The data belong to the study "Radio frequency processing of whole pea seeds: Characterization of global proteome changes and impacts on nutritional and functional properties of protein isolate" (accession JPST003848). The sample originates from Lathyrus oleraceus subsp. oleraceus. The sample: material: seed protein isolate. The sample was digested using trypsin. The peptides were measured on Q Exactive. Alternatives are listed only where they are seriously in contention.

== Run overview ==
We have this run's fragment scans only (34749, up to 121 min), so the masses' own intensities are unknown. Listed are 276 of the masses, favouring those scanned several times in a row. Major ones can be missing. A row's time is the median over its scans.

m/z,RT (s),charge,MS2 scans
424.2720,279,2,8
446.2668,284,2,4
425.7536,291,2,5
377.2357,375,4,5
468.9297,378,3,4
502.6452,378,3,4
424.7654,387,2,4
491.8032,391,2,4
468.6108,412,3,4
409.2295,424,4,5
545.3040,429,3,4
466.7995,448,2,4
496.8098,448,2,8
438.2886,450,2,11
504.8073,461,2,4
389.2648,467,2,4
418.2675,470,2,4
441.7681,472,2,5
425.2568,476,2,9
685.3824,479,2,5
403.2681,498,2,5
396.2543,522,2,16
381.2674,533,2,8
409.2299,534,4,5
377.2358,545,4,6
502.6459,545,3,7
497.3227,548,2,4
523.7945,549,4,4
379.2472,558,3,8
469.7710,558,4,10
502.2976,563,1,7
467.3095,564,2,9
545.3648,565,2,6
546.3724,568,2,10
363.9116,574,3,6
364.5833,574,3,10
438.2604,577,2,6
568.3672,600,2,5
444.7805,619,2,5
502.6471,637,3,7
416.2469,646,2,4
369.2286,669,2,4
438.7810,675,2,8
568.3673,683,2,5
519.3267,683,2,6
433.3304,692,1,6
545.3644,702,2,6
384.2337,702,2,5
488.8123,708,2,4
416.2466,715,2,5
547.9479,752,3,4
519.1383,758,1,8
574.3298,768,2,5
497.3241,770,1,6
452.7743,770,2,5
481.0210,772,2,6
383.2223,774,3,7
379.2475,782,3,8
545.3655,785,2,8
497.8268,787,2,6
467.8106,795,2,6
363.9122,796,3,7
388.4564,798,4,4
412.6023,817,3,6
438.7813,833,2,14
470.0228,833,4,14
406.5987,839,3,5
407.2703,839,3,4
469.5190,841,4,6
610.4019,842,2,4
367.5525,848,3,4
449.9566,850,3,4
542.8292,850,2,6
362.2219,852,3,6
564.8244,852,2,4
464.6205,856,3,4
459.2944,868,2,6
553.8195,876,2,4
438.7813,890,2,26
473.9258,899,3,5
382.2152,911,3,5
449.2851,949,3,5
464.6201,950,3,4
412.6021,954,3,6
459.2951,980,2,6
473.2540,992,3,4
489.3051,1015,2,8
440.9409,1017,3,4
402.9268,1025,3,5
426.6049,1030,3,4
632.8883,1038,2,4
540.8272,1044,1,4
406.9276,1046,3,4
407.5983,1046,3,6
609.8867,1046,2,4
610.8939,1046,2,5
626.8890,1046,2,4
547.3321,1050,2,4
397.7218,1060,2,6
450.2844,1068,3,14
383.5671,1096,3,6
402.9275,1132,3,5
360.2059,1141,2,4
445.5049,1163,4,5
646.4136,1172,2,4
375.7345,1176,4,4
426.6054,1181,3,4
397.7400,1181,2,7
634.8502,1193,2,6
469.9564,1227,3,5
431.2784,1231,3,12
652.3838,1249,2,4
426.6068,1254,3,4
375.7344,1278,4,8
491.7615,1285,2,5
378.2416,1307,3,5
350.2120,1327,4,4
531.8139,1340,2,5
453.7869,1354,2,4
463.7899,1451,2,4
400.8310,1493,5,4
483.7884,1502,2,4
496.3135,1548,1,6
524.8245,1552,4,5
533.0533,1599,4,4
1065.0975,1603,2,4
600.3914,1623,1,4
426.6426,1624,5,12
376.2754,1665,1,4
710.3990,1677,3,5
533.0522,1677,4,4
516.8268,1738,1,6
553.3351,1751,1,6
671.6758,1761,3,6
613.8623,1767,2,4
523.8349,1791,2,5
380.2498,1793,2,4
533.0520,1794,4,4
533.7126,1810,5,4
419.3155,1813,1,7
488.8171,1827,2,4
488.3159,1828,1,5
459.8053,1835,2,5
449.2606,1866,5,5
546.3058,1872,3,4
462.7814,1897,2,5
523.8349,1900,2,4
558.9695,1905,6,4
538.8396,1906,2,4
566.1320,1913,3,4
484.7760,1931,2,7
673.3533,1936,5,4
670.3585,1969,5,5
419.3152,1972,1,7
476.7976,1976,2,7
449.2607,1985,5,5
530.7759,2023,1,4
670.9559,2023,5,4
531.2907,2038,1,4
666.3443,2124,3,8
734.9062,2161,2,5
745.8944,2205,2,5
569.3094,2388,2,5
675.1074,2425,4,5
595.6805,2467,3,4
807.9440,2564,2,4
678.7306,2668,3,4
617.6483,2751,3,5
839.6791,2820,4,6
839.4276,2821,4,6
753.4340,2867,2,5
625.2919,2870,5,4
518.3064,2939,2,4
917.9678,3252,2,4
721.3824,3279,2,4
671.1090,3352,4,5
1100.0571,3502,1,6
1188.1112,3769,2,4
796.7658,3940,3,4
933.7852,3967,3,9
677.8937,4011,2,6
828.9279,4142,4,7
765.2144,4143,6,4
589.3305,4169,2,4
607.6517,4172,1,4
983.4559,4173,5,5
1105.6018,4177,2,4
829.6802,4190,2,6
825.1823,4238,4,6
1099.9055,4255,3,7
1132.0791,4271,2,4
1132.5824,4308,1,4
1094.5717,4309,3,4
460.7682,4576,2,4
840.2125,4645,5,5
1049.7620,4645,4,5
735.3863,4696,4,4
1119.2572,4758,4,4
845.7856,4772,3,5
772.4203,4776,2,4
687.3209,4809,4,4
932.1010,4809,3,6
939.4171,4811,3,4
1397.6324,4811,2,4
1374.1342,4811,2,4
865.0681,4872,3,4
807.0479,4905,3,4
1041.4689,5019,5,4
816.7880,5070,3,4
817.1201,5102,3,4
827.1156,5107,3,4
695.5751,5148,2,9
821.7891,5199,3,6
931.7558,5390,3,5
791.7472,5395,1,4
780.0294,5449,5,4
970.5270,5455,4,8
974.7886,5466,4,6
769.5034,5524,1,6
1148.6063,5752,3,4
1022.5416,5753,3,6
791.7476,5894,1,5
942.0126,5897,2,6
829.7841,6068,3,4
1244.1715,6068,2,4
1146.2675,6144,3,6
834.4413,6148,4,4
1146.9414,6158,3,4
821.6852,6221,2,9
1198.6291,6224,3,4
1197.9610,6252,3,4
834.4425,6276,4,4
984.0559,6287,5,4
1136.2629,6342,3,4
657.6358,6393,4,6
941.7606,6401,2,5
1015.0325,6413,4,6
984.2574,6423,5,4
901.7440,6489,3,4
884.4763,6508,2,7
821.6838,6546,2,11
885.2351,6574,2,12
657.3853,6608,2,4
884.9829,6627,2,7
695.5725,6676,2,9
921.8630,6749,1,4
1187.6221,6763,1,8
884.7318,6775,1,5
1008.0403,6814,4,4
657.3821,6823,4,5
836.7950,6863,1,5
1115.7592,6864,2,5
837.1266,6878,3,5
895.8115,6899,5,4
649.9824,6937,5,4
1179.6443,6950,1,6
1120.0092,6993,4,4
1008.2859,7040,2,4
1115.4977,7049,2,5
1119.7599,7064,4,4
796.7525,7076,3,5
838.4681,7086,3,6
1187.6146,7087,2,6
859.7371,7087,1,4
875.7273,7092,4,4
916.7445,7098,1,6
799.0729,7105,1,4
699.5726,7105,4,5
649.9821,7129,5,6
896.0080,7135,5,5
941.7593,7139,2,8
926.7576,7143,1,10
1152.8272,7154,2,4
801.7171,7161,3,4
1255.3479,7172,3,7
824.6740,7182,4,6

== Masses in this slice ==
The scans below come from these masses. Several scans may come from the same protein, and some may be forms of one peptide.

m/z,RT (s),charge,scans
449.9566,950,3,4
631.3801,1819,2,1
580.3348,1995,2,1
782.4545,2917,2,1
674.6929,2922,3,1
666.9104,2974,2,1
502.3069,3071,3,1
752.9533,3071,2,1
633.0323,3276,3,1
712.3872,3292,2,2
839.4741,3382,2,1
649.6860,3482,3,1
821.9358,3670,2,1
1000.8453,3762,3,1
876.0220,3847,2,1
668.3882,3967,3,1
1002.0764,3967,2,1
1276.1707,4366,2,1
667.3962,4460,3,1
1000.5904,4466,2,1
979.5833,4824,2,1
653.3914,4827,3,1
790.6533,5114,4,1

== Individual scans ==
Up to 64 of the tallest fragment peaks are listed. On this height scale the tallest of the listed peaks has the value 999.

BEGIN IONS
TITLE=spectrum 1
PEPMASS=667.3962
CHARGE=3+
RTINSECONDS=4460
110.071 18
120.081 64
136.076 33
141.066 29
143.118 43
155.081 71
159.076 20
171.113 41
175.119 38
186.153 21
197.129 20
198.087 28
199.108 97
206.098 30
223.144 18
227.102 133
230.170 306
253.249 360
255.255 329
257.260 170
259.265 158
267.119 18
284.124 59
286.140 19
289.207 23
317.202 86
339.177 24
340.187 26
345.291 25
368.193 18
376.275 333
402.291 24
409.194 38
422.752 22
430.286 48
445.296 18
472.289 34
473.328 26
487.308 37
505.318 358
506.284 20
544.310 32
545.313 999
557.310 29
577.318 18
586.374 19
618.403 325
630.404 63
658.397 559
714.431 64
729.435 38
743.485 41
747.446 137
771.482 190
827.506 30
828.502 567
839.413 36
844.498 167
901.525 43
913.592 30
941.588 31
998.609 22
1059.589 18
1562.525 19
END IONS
Best candidate: (+229.16)-SIDIIGLGTGPELEK(+229.16)
Confidence: 99%
Source protein: Cytosol aminopeptidase domain-containing protein (KIW84_040262, A0A9D4X719)
Interpreted peaks:
internal GT-18 141.066
internal IG-28 143.118
internal GP 155.081
internal GT 159.076
internal IG 171.113
internal PE-28 199.108
internal PE 227.102
whole tag 230.170
internal GPE 284.124
a1 289.207
b1 317.202
internal PEL 340.187
y1 376.275
a2 402.291
y5(2+) 422.752
b2 430.286
y2-18 487.308
y2 505.318
b3 545.313
y3 618.403
a4 630.404
b4 658.397
y4-18 729.435
a5 743.485
y4 747.446
b5 771.482
b6 828.502
y5 844.498
y6 901.525
a7 913.592
b7 941.588
b8 998.609
y8 1059.589

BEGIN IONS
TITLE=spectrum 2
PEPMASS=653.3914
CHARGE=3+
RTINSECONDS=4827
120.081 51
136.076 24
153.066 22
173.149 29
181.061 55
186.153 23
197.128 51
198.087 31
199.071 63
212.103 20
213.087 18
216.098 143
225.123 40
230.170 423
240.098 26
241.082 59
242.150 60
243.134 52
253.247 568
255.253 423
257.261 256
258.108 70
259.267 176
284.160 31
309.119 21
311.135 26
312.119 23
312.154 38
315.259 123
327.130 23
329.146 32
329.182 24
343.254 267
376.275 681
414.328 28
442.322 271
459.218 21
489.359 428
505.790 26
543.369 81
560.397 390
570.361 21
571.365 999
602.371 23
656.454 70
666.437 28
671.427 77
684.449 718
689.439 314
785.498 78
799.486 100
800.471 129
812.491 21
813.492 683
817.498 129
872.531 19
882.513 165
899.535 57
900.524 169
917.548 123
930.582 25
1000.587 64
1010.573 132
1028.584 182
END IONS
Best candidate: (+229.16)-IVELESQLQEALK(+229.16)
Confidence: 99%
Source protein: Uncharacterized protein (KIW84_074098, A0A9D4VSV0)
Interpreted peaks:
internal SQ-18 198.087
internal SQ 216.098
internal EL-18 225.123
whole tag 230.170
internal QE-18 240.098
internal QL 242.150
internal EL 243.134
internal QE 258.108
internal QEA-18 311.135
a1 315.259
internal QEA 329.146
internal SQL 329.182
b1 343.254
y1 376.275
a2 414.328
b2 442.322
y2 489.359
a3 543.369
y3 560.397
b3 571.365
a4 656.454
b4-18 666.437
y4-18 671.427
b4 684.449
y4 689.439
a5 785.498
y5-18 799.486
y5-17 800.471
b5 813.492
y5 817.498
a6 872.531
b6-18 882.513
b6 900.524
y6 930.582
a7 1000.587
b7-18 1010.573
b7 1028.584

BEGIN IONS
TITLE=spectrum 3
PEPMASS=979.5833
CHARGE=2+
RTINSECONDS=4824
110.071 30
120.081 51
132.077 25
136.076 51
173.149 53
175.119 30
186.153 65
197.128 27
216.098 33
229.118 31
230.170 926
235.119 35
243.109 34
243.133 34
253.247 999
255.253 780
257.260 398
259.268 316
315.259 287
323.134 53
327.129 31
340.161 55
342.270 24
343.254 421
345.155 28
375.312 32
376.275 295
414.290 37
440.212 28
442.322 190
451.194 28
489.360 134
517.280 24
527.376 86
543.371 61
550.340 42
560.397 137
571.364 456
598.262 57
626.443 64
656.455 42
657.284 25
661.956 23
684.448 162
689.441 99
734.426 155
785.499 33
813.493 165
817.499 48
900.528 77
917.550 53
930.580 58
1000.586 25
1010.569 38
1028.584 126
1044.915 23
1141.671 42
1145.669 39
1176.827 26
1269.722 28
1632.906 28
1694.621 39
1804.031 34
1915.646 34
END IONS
Same neutral mass as scan 2, at another charge and at about the same time. Shared peaks include that scan's b6, b7, y1, y2, y3, y4, y5 and y6.
Best candidate: (+229.16)-IVELESQLQEALK(+229.16)
Confidence: 99%
Source protein: Uncharacterized protein (KIW84_074098, A0A9D4VSV0)
Interpreted peaks:
whole tag 230.170
a1 315.259
b1 343.254
y1 376.275
b2 442.322
y2 489.360
a3 543.371
y3 560.397
b3 571.364
a4 656.455
b4 684.448
y4 689.441
a5 785.499
b5 813.493
y5 817.499
b6 900.528
y6 930.580
a7 1000.586
b7-18 1010.569
b7 1028.584
b8 1141.671
y8 1145.669
b9 1269.722

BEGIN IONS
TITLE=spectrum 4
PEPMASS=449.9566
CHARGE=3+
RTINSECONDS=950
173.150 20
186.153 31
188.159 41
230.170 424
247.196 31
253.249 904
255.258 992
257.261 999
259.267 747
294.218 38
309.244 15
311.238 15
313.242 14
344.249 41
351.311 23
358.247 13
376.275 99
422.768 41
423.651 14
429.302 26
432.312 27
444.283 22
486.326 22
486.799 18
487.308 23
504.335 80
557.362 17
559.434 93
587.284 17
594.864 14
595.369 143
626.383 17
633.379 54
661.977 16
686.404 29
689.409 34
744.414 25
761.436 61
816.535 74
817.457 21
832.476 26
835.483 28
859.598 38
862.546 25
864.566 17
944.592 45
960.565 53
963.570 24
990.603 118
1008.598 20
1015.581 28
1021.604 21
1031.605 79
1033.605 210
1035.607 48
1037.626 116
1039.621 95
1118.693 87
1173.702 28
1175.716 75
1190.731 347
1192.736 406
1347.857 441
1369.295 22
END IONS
Best candidate: unidentified

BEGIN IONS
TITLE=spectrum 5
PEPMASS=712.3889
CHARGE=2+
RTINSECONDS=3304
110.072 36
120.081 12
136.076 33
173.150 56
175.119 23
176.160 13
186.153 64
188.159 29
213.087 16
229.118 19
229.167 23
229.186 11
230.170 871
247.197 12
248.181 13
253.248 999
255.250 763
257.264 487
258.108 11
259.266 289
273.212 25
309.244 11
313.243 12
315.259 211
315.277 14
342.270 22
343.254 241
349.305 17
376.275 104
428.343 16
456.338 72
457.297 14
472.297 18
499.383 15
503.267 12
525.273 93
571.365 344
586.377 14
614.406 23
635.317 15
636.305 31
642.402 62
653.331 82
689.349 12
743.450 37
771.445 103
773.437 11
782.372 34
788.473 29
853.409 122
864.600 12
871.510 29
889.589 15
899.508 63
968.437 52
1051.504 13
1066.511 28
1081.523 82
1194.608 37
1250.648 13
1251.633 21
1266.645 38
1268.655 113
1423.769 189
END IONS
Best candidate: [+229.1629]-ILDAEQC[+45.9877]K[+229.1629]
Confidence: 90%
Source protein: Cytosol aminopeptidase domain-containing protein (KIW84_040262, A0A9D4X719)
Interpreted peaks:
whole tag 230.170
a1 315.259
b1 343.254
y1 376.275
a2 428.343
b2 456.338
y2 525.273
b3 571.365
a4 614.406
y3-18 635.317
y3-17 636.305
b4 642.402
y3 653.331
a5 743.450
b5 771.445
y4 782.372
y5 853.409
a6 871.510
b6 899.508
y6 968.437
y7 1081.523
parent 1423.769

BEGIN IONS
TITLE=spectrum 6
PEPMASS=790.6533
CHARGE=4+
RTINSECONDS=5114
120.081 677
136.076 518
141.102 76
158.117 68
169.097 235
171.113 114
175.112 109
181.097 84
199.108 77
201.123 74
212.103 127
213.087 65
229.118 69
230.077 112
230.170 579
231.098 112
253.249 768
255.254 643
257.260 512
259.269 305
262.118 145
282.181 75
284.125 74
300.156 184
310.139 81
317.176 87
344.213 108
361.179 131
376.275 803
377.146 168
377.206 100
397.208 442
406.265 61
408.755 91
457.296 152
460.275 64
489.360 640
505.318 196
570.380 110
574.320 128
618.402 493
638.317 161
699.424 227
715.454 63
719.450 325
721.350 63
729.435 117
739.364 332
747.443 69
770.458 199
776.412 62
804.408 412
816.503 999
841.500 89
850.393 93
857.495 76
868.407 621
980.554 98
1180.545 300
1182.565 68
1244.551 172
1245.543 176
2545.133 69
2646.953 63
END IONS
Best candidate: (+229.16)-M(+15.99)FNTEFNDIAENPALDLYPTELK(+229.16)
Confidence: 90%
Source protein: GST C-terminal domain-containing protein (KIW84_073358, A0A9D4ZX85)
Interpreted peaks:
F immonium 120.081
Y immonium 136.076
internal PA-28 141.102
internal PA 169.097
internal PT-28 171.113
internal PT-18 181.097
internal PT 199.108
internal DI-28 201.123
internal NP 212.103
internal TE-18 213.087
internal DI 229.118
internal ND 230.077
whole tag 230.170
internal TE 231.098
internal FN 262.118
internal PAL 282.181
internal DIA 300.156
y1 376.275
internal FND 377.146
b1 377.206
internal PALD 397.208
y5(2+) 408.755
b2-64 460.275
y2 489.360
b3-64 574.320
y3 618.402
b3 638.317
y4 719.450
b4-18 721.350
b4 739.364
b5-64 804.408
y5 816.503
b5-18 850.393
b5 868.407
b8-64 1180.545
b8 1244.551

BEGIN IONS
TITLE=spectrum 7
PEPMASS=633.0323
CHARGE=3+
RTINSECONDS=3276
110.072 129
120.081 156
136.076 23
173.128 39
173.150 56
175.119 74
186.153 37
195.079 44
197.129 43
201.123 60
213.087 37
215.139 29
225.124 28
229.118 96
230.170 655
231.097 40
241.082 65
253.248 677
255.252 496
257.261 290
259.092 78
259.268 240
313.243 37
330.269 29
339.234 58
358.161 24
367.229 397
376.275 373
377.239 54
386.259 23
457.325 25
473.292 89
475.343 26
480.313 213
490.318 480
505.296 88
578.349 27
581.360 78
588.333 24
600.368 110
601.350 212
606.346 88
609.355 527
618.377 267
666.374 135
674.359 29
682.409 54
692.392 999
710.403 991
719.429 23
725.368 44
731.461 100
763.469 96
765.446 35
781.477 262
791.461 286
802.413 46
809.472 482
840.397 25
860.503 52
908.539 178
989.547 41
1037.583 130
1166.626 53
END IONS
Best candidate: (+229.16)-HLETVVEELQNK(+229.16)
Confidence: 99%
Source protein: Uncharacterized protein (KIW84_074098, A0A9D4VSV0)
Interpreted peaks:
H immonium 110.072
internal TV-28 173.128
internal TV 201.123
internal ET-18 213.087
internal VE 229.118
whole tag 230.170
internal ET 231.097
internal EE-18 241.082
internal EE 259.092
a1 339.234
internal VEE 358.161
b1 367.229
y1 376.275
y2-17 473.292
b2 480.313
y2 490.318
a3 581.360
y3-18 600.368
y3-17 601.350
b3 609.355
y3 618.377
a4 682.409
b4-18 692.392
b4 710.403
y4 731.461
a5 781.477
b5-18 791.461
b5 809.472
y5 860.503
b6 908.539
y6 989.547
b7 1037.583
b8 1166.626

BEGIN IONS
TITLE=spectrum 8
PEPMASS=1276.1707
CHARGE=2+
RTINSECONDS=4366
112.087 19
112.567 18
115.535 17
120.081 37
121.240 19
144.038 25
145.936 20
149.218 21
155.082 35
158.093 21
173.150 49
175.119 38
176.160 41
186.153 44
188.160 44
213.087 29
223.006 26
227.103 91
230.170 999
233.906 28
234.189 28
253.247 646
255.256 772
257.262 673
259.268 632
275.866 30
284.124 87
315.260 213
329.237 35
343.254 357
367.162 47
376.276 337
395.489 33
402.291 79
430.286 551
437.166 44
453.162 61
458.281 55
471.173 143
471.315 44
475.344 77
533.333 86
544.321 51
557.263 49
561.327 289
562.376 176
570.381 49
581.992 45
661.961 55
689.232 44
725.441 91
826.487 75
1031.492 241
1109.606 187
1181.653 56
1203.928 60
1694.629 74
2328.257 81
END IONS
Best candidate: (+229.16)-ISMPEEDLLNAPGETYSVK(+229.16)
Confidence: 99%
Source protein: Plastocyanin, chloroplastic (PETE, P16002)
Interpreted peaks:
whole tag 230.170
internal PGE 284.124
a1 315.260
b1 343.254
y1 376.276
a2 402.291
b2 430.286
internal PEED 471.173
y2 475.344
a3 533.333
b3 561.327
y3 562.376
y4 725.441
y5 826.487
b7 1031.492
y8 1109.606

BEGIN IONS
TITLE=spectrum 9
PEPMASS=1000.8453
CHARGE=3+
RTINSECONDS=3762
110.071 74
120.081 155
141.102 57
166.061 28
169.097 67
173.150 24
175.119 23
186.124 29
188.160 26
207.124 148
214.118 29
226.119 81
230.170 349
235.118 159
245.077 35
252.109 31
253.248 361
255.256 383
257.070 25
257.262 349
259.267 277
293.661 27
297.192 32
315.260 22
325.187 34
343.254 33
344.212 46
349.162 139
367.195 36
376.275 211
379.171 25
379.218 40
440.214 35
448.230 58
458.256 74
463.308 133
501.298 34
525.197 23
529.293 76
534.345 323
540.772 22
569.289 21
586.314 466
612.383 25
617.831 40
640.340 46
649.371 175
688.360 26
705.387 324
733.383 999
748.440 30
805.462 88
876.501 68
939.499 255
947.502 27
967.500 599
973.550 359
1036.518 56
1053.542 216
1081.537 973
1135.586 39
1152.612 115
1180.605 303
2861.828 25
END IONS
Best candidate: (+229.16)-NNAGFPHNVVFDEDEIPAGVDASK(+229.16)
Confidence: 99%
Source protein: Plastocyanin, chloroplastic (PETE, P16002)
Interpreted peaks:
H immonium 110.071
F immonium 120.081
internal PA-28 141.102
internal PA 169.097
internal NV-28 186.124
internal PH-28 207.124
internal NV 214.118
internal PAG 226.119
whole tag 230.170
internal PH 235.118
internal DE 245.077
internal HN 252.109
y4(2+) 325.187
b1 344.212
internal PHN 349.162
y1 376.275
internal PAGVD 440.214
internal PHNV 448.230
b2 458.256
y2 463.308
a3 501.298
b3 529.293
y3 534.345
b4-17 569.289
b4 586.314
b10(2+) 640.340
y4 649.371
a5 705.387
b5 733.383
y5 748.440
y6 805.462
y7 876.501
a7 939.499
b7 967.500
y8 973.550
a8 1053.542
b8 1081.537
a9 1152.612
b9 1180.605

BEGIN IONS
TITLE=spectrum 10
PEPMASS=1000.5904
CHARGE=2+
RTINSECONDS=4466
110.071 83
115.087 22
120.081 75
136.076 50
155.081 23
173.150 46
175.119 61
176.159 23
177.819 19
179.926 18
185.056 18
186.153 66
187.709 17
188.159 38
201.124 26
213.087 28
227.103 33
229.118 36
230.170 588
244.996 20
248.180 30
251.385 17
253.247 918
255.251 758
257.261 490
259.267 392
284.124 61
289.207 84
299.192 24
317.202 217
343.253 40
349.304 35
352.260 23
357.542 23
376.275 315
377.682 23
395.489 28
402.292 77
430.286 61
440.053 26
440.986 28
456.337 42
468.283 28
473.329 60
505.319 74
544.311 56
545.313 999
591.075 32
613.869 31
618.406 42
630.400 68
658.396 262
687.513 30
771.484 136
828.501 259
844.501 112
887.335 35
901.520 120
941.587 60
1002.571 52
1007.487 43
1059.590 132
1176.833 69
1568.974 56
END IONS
Same neutral mass as scan 1, in a different charge state and at about the same time. Shared peaks include that scan's b6, b7, y1, y2, y3, y5, y6 and y8.
Best candidate: (+229.16)-SIDIIGLGTGPELEK(+229.16)
Confidence: 99%
Source protein: Cytosol aminopeptidase domain-containing protein (KIW84_040262, A0A9D4X719)
Interpreted peaks:
whole tag 230.170
internal GPE 284.124
a1 289.207
b1 317.202
y1 376.275
a2 402.292
b2 430.286
y2 505.319
b3 545.313
y3 618.406
a4 630.400
b4 658.396
b5 771.484
b6 828.501
y5 844.501
y6 901.520
b7 941.587
y7 1002.571
y8 1059.590

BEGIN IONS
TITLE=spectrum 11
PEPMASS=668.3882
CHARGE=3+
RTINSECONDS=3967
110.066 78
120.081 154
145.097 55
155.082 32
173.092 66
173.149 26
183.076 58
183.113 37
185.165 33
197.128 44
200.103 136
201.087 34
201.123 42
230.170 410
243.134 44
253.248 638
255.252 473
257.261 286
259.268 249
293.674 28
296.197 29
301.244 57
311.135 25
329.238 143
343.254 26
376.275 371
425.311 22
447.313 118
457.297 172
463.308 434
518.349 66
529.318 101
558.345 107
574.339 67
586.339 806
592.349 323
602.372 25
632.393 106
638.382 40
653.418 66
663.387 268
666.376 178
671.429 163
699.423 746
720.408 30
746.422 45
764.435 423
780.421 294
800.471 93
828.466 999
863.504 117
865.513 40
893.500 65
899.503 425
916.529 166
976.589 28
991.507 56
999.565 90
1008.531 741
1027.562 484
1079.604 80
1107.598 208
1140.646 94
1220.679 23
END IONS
Best candidate: (+229.16)-VQEIEAQLVTAESK(+229.16)
Confidence: 99%
Source protein: Uncharacterized protein (KIW84_074098, A0A9D4VSV0)
Interpreted peaks:
internal TA-28 145.097
internal TA-18 155.082
internal TA 173.092
internal EA-18 183.076
internal VT-18 183.113
internal AQ 200.103
internal EA 201.087
internal VT 201.123
whole tag 230.170
internal EI 243.134
a1 301.244
b1 329.238
y1 376.275
b2 457.297
y2 463.308
a3 558.345
y3-18 574.339
b3 586.339
y3 592.349
y4 663.387
a4 671.429
b4 699.423
y5-18 746.422
y5 764.435
a5 800.471
b5 828.466
y6 863.504
b6 899.503
y7 976.589
a7 999.565
b7 1027.562
b8 1140.646

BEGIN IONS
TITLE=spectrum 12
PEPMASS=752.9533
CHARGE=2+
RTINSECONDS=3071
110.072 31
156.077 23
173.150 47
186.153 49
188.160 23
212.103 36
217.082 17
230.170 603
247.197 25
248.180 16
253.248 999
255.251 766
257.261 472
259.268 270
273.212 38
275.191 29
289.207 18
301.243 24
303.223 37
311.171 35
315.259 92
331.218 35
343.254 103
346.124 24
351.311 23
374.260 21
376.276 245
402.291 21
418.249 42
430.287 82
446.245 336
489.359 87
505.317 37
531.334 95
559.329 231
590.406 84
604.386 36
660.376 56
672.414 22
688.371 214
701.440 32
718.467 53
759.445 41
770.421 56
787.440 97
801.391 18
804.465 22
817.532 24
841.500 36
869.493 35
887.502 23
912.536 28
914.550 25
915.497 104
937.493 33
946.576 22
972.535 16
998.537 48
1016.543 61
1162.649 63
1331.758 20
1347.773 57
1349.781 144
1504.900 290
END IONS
Best candidate: (+229.16)-LSEEVQTLK(+229.16)
Confidence: 99%
Source protein: Uncharacterized protein (KIW84_074098, A0A9D4VSV0)
Interpreted peaks:
whole tag 230.170
a1 315.259
b1 343.254
internal SEE 346.124
y1 376.276
a2 402.291
b2 430.287
y2 489.359
a3 531.334
b3 559.329
y3 590.406
a4 660.376
b4 688.371
y4-17 701.440
y4 718.467
a5 759.445
b5 787.440
y5 817.532
a6 887.502
b6 915.497
y6 946.576
b7-18 998.537
b7 1016.543
y8 1162.649
parent 1504.900

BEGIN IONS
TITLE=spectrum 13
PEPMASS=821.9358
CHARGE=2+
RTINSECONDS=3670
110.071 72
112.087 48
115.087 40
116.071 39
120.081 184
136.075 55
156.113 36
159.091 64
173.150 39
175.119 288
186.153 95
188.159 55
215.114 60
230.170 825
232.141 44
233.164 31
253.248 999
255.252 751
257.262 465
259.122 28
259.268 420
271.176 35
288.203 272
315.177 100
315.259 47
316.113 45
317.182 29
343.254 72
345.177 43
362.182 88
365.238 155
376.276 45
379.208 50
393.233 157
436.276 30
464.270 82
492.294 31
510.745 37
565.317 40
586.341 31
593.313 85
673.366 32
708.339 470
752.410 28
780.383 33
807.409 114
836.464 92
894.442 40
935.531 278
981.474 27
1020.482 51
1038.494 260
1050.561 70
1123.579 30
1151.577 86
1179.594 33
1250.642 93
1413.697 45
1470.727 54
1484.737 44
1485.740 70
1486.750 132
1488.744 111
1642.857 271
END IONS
Best candidate: (+229.16)-YAEDVSSGIIFGR
Confidence: 99%
Source protein: Cytosol aminopeptidase domain-containing protein (KIW84_040262, A0A9D4X719)
Interpreted peaks:
R-17 immonium 112.087
F immonium 120.081
Y immonium 136.075
y1 175.119
y2-17 215.114
whole tag 230.170
y2 232.141
internal AED 316.113
internal SSGI 345.177
y3-17 362.182
a1 365.238
y3 379.208
b1 393.233
a2 436.276
b2 464.270
y4 492.294
a3 565.317
b3 593.313
b4 708.339
b5 807.409
y8 836.464
b6 894.442
y9 935.531
b7 981.474
b8-18 1020.482
b8 1038.494
y10 1050.561
a9 1123.579
b9 1151.577
y11 1179.594
y12 1250.642
parent 1642.857

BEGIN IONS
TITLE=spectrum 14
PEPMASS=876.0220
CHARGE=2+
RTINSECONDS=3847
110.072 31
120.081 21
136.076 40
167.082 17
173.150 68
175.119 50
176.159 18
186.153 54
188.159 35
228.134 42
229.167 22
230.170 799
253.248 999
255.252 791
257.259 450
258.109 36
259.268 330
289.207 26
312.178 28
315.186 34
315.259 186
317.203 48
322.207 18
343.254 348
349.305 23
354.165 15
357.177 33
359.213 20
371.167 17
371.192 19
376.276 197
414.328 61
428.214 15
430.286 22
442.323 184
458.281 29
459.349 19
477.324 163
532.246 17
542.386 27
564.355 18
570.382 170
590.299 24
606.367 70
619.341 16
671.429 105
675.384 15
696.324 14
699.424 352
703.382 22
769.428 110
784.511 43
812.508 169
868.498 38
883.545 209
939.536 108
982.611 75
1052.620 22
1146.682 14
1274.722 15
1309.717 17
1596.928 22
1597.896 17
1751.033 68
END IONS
Best candidate: (+229.16)-LVQEIAVYETK(+229.16)
Confidence: 99%
Source protein: Uncharacterized protein (KIW84_074098, A0A9D4VSV0)
Interpreted peaks:
Y immonium 136.076
whole tag 230.170
a1 315.259
b1 343.254
internal VQE 357.177
internal QEI 371.192
y1 376.276
a2 414.328
b2 442.323
y2 477.324
a3 542.386
b3 570.382
y3 606.367
a4 671.429
b4 699.424
y4 769.428
a5 784.511
b5 812.508
y5 868.498
b6 883.545
y6 939.536
b7 982.611
y7 1052.620
b9 1274.722
y9 1309.717
parent 1751.033

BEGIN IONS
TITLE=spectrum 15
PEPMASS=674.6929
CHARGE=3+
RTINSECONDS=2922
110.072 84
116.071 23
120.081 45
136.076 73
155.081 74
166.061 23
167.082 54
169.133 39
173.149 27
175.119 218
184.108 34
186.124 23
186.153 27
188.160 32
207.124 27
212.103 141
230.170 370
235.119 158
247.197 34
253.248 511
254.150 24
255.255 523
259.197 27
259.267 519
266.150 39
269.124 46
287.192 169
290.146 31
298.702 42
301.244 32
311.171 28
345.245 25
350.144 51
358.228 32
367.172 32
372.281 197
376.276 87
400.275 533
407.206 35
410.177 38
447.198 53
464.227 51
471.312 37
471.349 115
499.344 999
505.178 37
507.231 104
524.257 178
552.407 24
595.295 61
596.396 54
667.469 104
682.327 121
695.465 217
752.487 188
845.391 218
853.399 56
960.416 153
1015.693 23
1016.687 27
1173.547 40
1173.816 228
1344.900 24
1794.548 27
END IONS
Best candidate: (+229.16)-GIVPVGPNVDYSAPHDR
Confidence: 99%
Source protein: GST C-terminal domain-containing protein (KIW84_073358, A0A9D4ZX85)
Interpreted peaks:
H immonium 110.072
Y immonium 136.076
internal GP 155.081
y1 175.119
internal PN-28 184.108
internal PH-28 207.124
internal PN 212.103
whole tag 230.170
internal PH 235.119
internal PVG 254.150
a1 259.197
internal GPN 269.124
b1 287.192
y2 290.146
internal PNV 311.171
internal PHD 350.144
a2 372.281
b2 400.275
y3-17 410.177
a3 471.349
b3 499.344
y4-17 507.231
y4 524.257
y5 595.295
b4 596.396
a5 667.469
y6 682.327
b5 695.465
b6 752.487
y7 845.391
y8 960.416

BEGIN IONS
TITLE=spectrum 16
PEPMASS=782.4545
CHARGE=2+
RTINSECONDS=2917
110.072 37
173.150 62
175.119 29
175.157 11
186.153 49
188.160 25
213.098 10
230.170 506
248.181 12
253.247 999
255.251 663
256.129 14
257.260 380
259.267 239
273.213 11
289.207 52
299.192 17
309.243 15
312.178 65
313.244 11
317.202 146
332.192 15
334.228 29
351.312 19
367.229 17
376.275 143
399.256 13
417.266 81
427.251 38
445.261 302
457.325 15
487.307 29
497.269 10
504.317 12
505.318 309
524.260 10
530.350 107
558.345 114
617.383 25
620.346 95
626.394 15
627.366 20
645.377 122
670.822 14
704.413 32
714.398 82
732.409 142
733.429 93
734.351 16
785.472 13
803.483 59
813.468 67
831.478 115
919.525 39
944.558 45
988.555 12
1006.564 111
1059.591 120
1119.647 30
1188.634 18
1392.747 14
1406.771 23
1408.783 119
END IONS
Best candidate: (+229.16)-SQISSVIDEK(+229.16)
Confidence: 99%
Source protein: Uncharacterized protein (KIW84_074098, A0A9D4VSV0)
Interpreted peaks:
whole tag 230.170
a1 289.207
b1 317.202
y1 376.275
a2 417.266
b2-18 427.251
b2 445.261
y2-18 487.307
y2 505.318
a3 530.350
b3 558.345
a4 617.383
y3 620.346
b4-18 627.366
b4 645.377
a5 704.413
b5-18 714.398
b5 732.409
y4 733.429
a6 803.483
b6-18 813.468
b6 831.478
y6 919.525
b7 944.558
y7-18 988.555
y7 1006.564
b8 1059.591
y8 1119.647
b9 1188.634

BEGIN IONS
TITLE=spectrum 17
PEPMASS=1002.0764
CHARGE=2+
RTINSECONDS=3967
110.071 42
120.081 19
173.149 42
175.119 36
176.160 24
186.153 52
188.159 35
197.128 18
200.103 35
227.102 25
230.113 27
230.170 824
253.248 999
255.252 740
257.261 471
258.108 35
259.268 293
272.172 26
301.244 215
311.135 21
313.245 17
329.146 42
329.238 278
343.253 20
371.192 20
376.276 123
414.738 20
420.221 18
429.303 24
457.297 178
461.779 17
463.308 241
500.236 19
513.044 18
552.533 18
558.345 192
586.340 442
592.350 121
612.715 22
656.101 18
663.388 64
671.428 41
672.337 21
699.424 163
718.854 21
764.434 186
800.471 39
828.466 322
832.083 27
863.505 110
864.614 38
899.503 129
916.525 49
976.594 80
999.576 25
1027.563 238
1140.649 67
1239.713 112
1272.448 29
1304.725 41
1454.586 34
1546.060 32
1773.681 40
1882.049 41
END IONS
The same neutral mass as scan 11, in a different charge state and at about the same time. The peaks in common include that scan's b8, y1, y2, y3, y4, y5, y6 and y7.
Best candidate: (+229.16)-VQEIEAQLVTAESK(+229.16)
Confidence: 99%
Source protein: Uncharacterized protein (KIW84_074098, A0A9D4VSV0)
Interpreted peaks:
internal AQ 200.103
internal QE-28 230.113
whole tag 230.170
internal QE 258.108
a1 301.244
internal EAQ-18 311.135
internal EAQ 329.146
b1 329.238
internal QEI 371.192
y1 376.276
a2 429.303
b2 457.297
y2 463.308
internal QEIE 500.236
a3 558.345
b3 586.340
y3 592.350
y4 663.388
a4 671.428
b4 699.424
y5 764.434
a5 800.471
b5 828.466
y6 863.505
b6 899.503
y7 976.594
b7 1027.563
b8 1140.649
b9 1239.713
y10 1304.725

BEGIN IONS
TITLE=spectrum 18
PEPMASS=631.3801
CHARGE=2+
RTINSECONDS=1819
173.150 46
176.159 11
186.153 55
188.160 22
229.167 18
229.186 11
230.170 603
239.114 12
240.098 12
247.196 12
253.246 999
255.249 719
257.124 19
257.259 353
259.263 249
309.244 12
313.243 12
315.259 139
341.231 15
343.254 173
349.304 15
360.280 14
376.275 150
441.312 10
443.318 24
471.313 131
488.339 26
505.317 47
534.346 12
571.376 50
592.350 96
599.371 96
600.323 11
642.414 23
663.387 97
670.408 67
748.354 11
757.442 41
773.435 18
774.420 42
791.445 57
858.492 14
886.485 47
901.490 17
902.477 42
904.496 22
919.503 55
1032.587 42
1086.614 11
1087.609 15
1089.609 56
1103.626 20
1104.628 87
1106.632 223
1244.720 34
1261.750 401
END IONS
Best candidate: (+229.16)-LQQASEK(+229.16)
Confidence: 99%
Source protein: Uncharacterized protein (KIW84_074098, A0A9D4VSV0)
Interpreted peaks:
whole tag 230.170
a1 315.259
b1 343.254
y1 376.275
a2 443.318
b2 471.313
y2 505.317
a3 571.376
y3 592.350
b3 599.371
a4 642.414
y4 663.387
b4 670.408
b5 757.442
y5-18 773.435
y5-17 774.420
y5 791.445
a6 858.492
b6 886.485
y6-18 901.490
y6-17 902.477
y6 919.503
parent 1261.750

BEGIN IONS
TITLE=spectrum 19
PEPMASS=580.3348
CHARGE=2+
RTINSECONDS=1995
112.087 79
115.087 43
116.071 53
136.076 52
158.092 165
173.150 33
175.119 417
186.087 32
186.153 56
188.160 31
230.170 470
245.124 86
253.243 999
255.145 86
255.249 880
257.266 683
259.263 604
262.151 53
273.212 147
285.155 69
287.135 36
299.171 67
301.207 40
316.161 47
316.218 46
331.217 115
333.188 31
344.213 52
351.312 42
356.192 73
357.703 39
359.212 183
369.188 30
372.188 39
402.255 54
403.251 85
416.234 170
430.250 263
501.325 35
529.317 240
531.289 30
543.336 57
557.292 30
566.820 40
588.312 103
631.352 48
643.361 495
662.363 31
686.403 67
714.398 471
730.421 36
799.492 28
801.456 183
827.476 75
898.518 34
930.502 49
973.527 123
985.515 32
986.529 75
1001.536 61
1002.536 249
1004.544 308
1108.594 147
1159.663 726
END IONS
Best candidate: (+229.16)-EAVNALASR
Confidence: 99%
Source protein: Pectinesterase (KIW84_076417, A0A9D4VWF3)
Interpreted peaks:
R-17 immonium 112.087
y1-17 158.092
y1 175.119
whole tag 230.170
y2-17 245.124
y2 262.151
internal AVN 285.155
internal NAL 299.171
y3-17 316.161
a1 331.217
y3 333.188
internal AVNA 356.192
b1 359.212
a2 402.255
b2 430.250
a3 501.325
b3 529.317
y6 631.352
b4 643.361
a5 686.403
b5 714.398
y7 730.421
a6 799.492
y8 801.456
b6 827.476
b7 898.518
parent 1159.663

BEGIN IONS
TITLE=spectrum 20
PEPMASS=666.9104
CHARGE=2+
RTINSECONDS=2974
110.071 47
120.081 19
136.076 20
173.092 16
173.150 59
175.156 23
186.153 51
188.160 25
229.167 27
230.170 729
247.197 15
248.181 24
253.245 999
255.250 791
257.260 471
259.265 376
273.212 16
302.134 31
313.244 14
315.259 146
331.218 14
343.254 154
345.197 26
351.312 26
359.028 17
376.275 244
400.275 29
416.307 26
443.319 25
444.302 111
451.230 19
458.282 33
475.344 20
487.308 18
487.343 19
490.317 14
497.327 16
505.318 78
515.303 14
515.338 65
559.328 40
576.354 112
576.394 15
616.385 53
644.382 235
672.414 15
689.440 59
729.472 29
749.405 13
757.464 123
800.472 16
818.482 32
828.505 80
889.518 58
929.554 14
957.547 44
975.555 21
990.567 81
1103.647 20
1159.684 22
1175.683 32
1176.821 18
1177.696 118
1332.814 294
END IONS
Best candidate: (+229.16)-LTAELAEK(+229.16)
Confidence: 99%
Source protein: Uncharacterized protein (KIW84_074098, A0A9D4VSV0)
Interpreted peaks:
whole tag 230.170
internal TAE 302.134
a1 315.259
b1 343.254
y1 376.275
a2 416.307
b2 444.302
y2-18 487.308
a3 487.343
b3-18 497.327
y2 505.318
b3 515.338
y3-17 559.328
y3 576.354
a4 616.385
b4 644.382
y4-17 672.414
y4 689.440
a5 729.472
b5 757.464
y5-18 800.472
y5 818.482
b6 828.505
y6 889.518
a7 929.554
b7 957.547
y7 990.567
parent 1332.814

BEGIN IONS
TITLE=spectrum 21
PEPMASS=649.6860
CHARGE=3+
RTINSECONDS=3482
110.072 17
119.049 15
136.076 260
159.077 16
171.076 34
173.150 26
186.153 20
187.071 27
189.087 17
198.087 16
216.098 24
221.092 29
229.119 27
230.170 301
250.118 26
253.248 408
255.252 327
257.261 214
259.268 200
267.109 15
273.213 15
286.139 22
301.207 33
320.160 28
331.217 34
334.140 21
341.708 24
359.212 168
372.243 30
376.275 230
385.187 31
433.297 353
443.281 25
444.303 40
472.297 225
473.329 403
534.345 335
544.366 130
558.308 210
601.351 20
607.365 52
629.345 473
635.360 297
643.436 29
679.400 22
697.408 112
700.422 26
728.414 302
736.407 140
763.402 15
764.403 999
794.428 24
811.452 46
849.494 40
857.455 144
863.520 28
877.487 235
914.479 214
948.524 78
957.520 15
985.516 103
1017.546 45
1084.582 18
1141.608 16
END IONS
Best candidate: (+229.16)-ELYEIASTNYTGK(+229.16)
Confidence: 99%
Source protein: GST C-terminal domain-containing protein (KIW84_073358, A0A9D4ZX85)
Interpreted peaks:
Y immonium 136.076
internal AS 159.077
internal ST-18 171.076
internal ST 189.087
internal TN-18 198.087
internal TN 216.098
whole tag 230.170
a1 331.217
b1 359.212
y1 376.275
y2 433.297
a2 444.303
b2 472.297
y3 534.345
a3 607.365
b3 635.360
y4-18 679.400
y4 697.408
a4 736.407
b4 764.403
y5-17 794.428
y5 811.452
a5 849.494
b5 877.487
b6 948.524
b7-18 1017.546

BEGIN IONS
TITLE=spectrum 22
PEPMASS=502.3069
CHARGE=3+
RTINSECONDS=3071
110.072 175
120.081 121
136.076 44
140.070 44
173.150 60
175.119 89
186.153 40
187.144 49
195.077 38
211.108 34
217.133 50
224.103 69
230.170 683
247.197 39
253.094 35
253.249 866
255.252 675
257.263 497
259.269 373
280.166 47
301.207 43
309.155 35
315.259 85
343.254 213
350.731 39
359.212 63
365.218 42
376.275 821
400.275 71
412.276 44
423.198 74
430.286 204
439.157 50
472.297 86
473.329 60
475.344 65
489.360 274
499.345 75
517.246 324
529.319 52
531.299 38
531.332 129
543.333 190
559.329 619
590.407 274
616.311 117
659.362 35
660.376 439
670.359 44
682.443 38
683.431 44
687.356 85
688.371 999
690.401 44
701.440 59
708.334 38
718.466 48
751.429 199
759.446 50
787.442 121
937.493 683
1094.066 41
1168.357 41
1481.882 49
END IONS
Same neutral mass as scan 12, in a different charge state and at about the same time. Recurring here: scan 12's b2, b3, b4, b5, y1, y2, y3 and y4.
Best candidate: (+229.16)-LSEEVQTLK(+229.16)
Confidence: 99%
Source protein: Uncharacterized protein (KIW84_074098, A0A9D4VSV0)
Interpreted peaks:
whole tag 230.170
a1 315.259
b1 343.254
y4-18(2+) 350.731
y7(3+) 359.212
y1 376.275
b2-18 412.276
b2 430.286
y2 489.360
a3 531.332
b3 559.329
y3 590.407
a4 660.376
b4-18 670.359
b4 688.371
y4-17 701.440
y4 718.466
a5 759.446
b5 787.442

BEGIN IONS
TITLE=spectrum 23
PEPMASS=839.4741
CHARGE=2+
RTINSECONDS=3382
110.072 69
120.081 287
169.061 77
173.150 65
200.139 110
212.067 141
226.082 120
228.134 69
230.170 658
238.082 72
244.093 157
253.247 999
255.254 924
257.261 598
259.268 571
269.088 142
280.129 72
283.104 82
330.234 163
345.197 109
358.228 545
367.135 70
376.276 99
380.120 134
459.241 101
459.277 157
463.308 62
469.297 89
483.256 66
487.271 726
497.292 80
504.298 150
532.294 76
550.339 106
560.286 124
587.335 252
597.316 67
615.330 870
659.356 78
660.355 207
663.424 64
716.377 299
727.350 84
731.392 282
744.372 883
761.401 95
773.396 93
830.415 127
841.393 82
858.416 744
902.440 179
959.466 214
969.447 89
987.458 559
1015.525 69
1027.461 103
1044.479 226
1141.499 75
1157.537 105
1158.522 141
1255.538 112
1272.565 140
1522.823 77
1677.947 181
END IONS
Best candidate: (+229.16)-DNTVNELLSSK(+229.16)
Confidence: 90%
Source protein: Uncharacterized protein (KIW84_074098, A0A9D4VSV0)
Interpreted peaks:
whole tag 230.170
b1 345.197
y1 376.276
b2 459.241
y2 463.308
a3 532.294
y3 550.339
b3 560.286
b4 659.356
y4 663.424
b5 773.396
b6 902.440
b7 1015.525
parent 1677.947

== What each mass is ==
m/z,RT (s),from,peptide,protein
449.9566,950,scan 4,unknown,-
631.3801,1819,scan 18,(+229.16)-LQQASEK(+229.16),Uncharacterized protein (A0A9D4VSV0)
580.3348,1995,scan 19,(+229.16)-EAVNALASR,Pectinesterase (A0A9D4VWF3)
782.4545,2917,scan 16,(+229.16)-SQISSVIDEK(+229.16),Uncharacterized protein (A0A9D4VSV0)
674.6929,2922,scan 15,(+229.16)-GIVPVGPNVDYSAPHDR,GST C-terminal domain-containing protein (A0A9D4ZX85)
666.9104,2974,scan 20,(+229.16)-LTAELAEK(+229.16),Uncharacterized protein (A0A9D4VSV0)
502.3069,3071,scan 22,(+229.16)-LSEEVQTLK(+229.16),Uncharacterized protein (A0A9D4VSV0)
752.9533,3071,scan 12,(+229.16)-LSEEVQTLK(+229.16),Uncharacterized protein (A0A9D4VSV0)
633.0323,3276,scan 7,(+229.16)-HLETVVEELQNK(+229.16),Uncharacterized protein (A0A9D4VSV0)
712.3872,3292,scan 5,[+229.1629]-ILDAEQC[+45.9877]K[+229.1629],Cytosol aminopeptidase domain-containing protein (A0A9D4X719)
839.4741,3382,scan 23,(+229.16)-DNTVNELLSSK(+229.16),Uncharacterized protein (A0A9D4VSV0)
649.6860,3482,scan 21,(+229.16)-ELYEIASTNYTGK(+229.16),GST C-terminal domain-containing protein (A0A9D4ZX85)
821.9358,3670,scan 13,(+229.16)-YAEDVSSGIIFGR,Cytosol aminopeptidase domain-containing protein (A0A9D4X719)
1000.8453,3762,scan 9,(+229.16)-NNAGFPHNVVFDEDEIPAGVDASK(+229.16),PETE
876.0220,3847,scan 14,(+229.16)-LVQEIAVYETK(+229.16),Uncharacterized protein (A0A9D4VSV0)
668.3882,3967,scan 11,(+229.16)-VQEIEAQLVTAESK(+229.16),Uncharacterized protein (A0A9D4VSV0)
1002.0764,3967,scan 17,(+229.16)-VQEIEAQLVTAESK(+229.16),Uncharacterized protein (A0A9D4VSV0)
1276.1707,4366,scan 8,(+229.16)-ISMPEEDLLNAPGETYSVK(+229.16),PETE
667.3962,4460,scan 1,(+229.16)-SIDIIGLGTGPELEK(+229.16),Cytosol aminopeptidase domain-containing protein (A0A9D4X719)
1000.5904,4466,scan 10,(+229.16)-SIDIIGLGTGPELEK(+229.16),Cytosol aminopeptidase domain-containing protein (A0A9D4X719)
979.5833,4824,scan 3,(+229.16)-IVELESQLQEALK(+229.16),Uncharacterized protein (A0A9D4VSV0)
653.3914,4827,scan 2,(+229.16)-IVELESQLQEALK(+229.16),Uncharacterized protein (A0A9D4VSV0)
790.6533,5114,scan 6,(+229.16)-M(+15.99)FNTEFNDIAENPALDLYPTELK(+229.16),GST C-terminal domain-containing protein (A0A9D4ZX85)

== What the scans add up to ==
- Scans 1, 5, 10 and 13: 3 peptides of Cytosol aminopeptidase domain-containing protein (KIW84_040262, A0A9D4X719). These scans cover residues 231-245, 249-261 and 295-302 of its 574 residues.
- Scans 2, 3, 7, 11, 12, 14, 16, 17, 18, 20, 22 and 23: 9 peptides of Uncharacterized protein (KIW84_074098, A0A9D4VSV0). These scans cover residues 944-956, 1009-1020, 1038-1048, 1056-1074, 1084-1102, 1158-1171 and 1270-1276 of its 1360 residues.
- Scans 6, 15 and 21: 3 peptides of GST C-terminal domain-containing protein (KIW84_073358, A0A9D4ZX85). These scans cover residues 145-157, 182-204 and 335-351 of its 356 residues.
- Scans 8 and 9: 2 peptides of Plastocyanin, chloroplastic (PETE, P16002). These scans cover residues 100-142 of its 168 residues.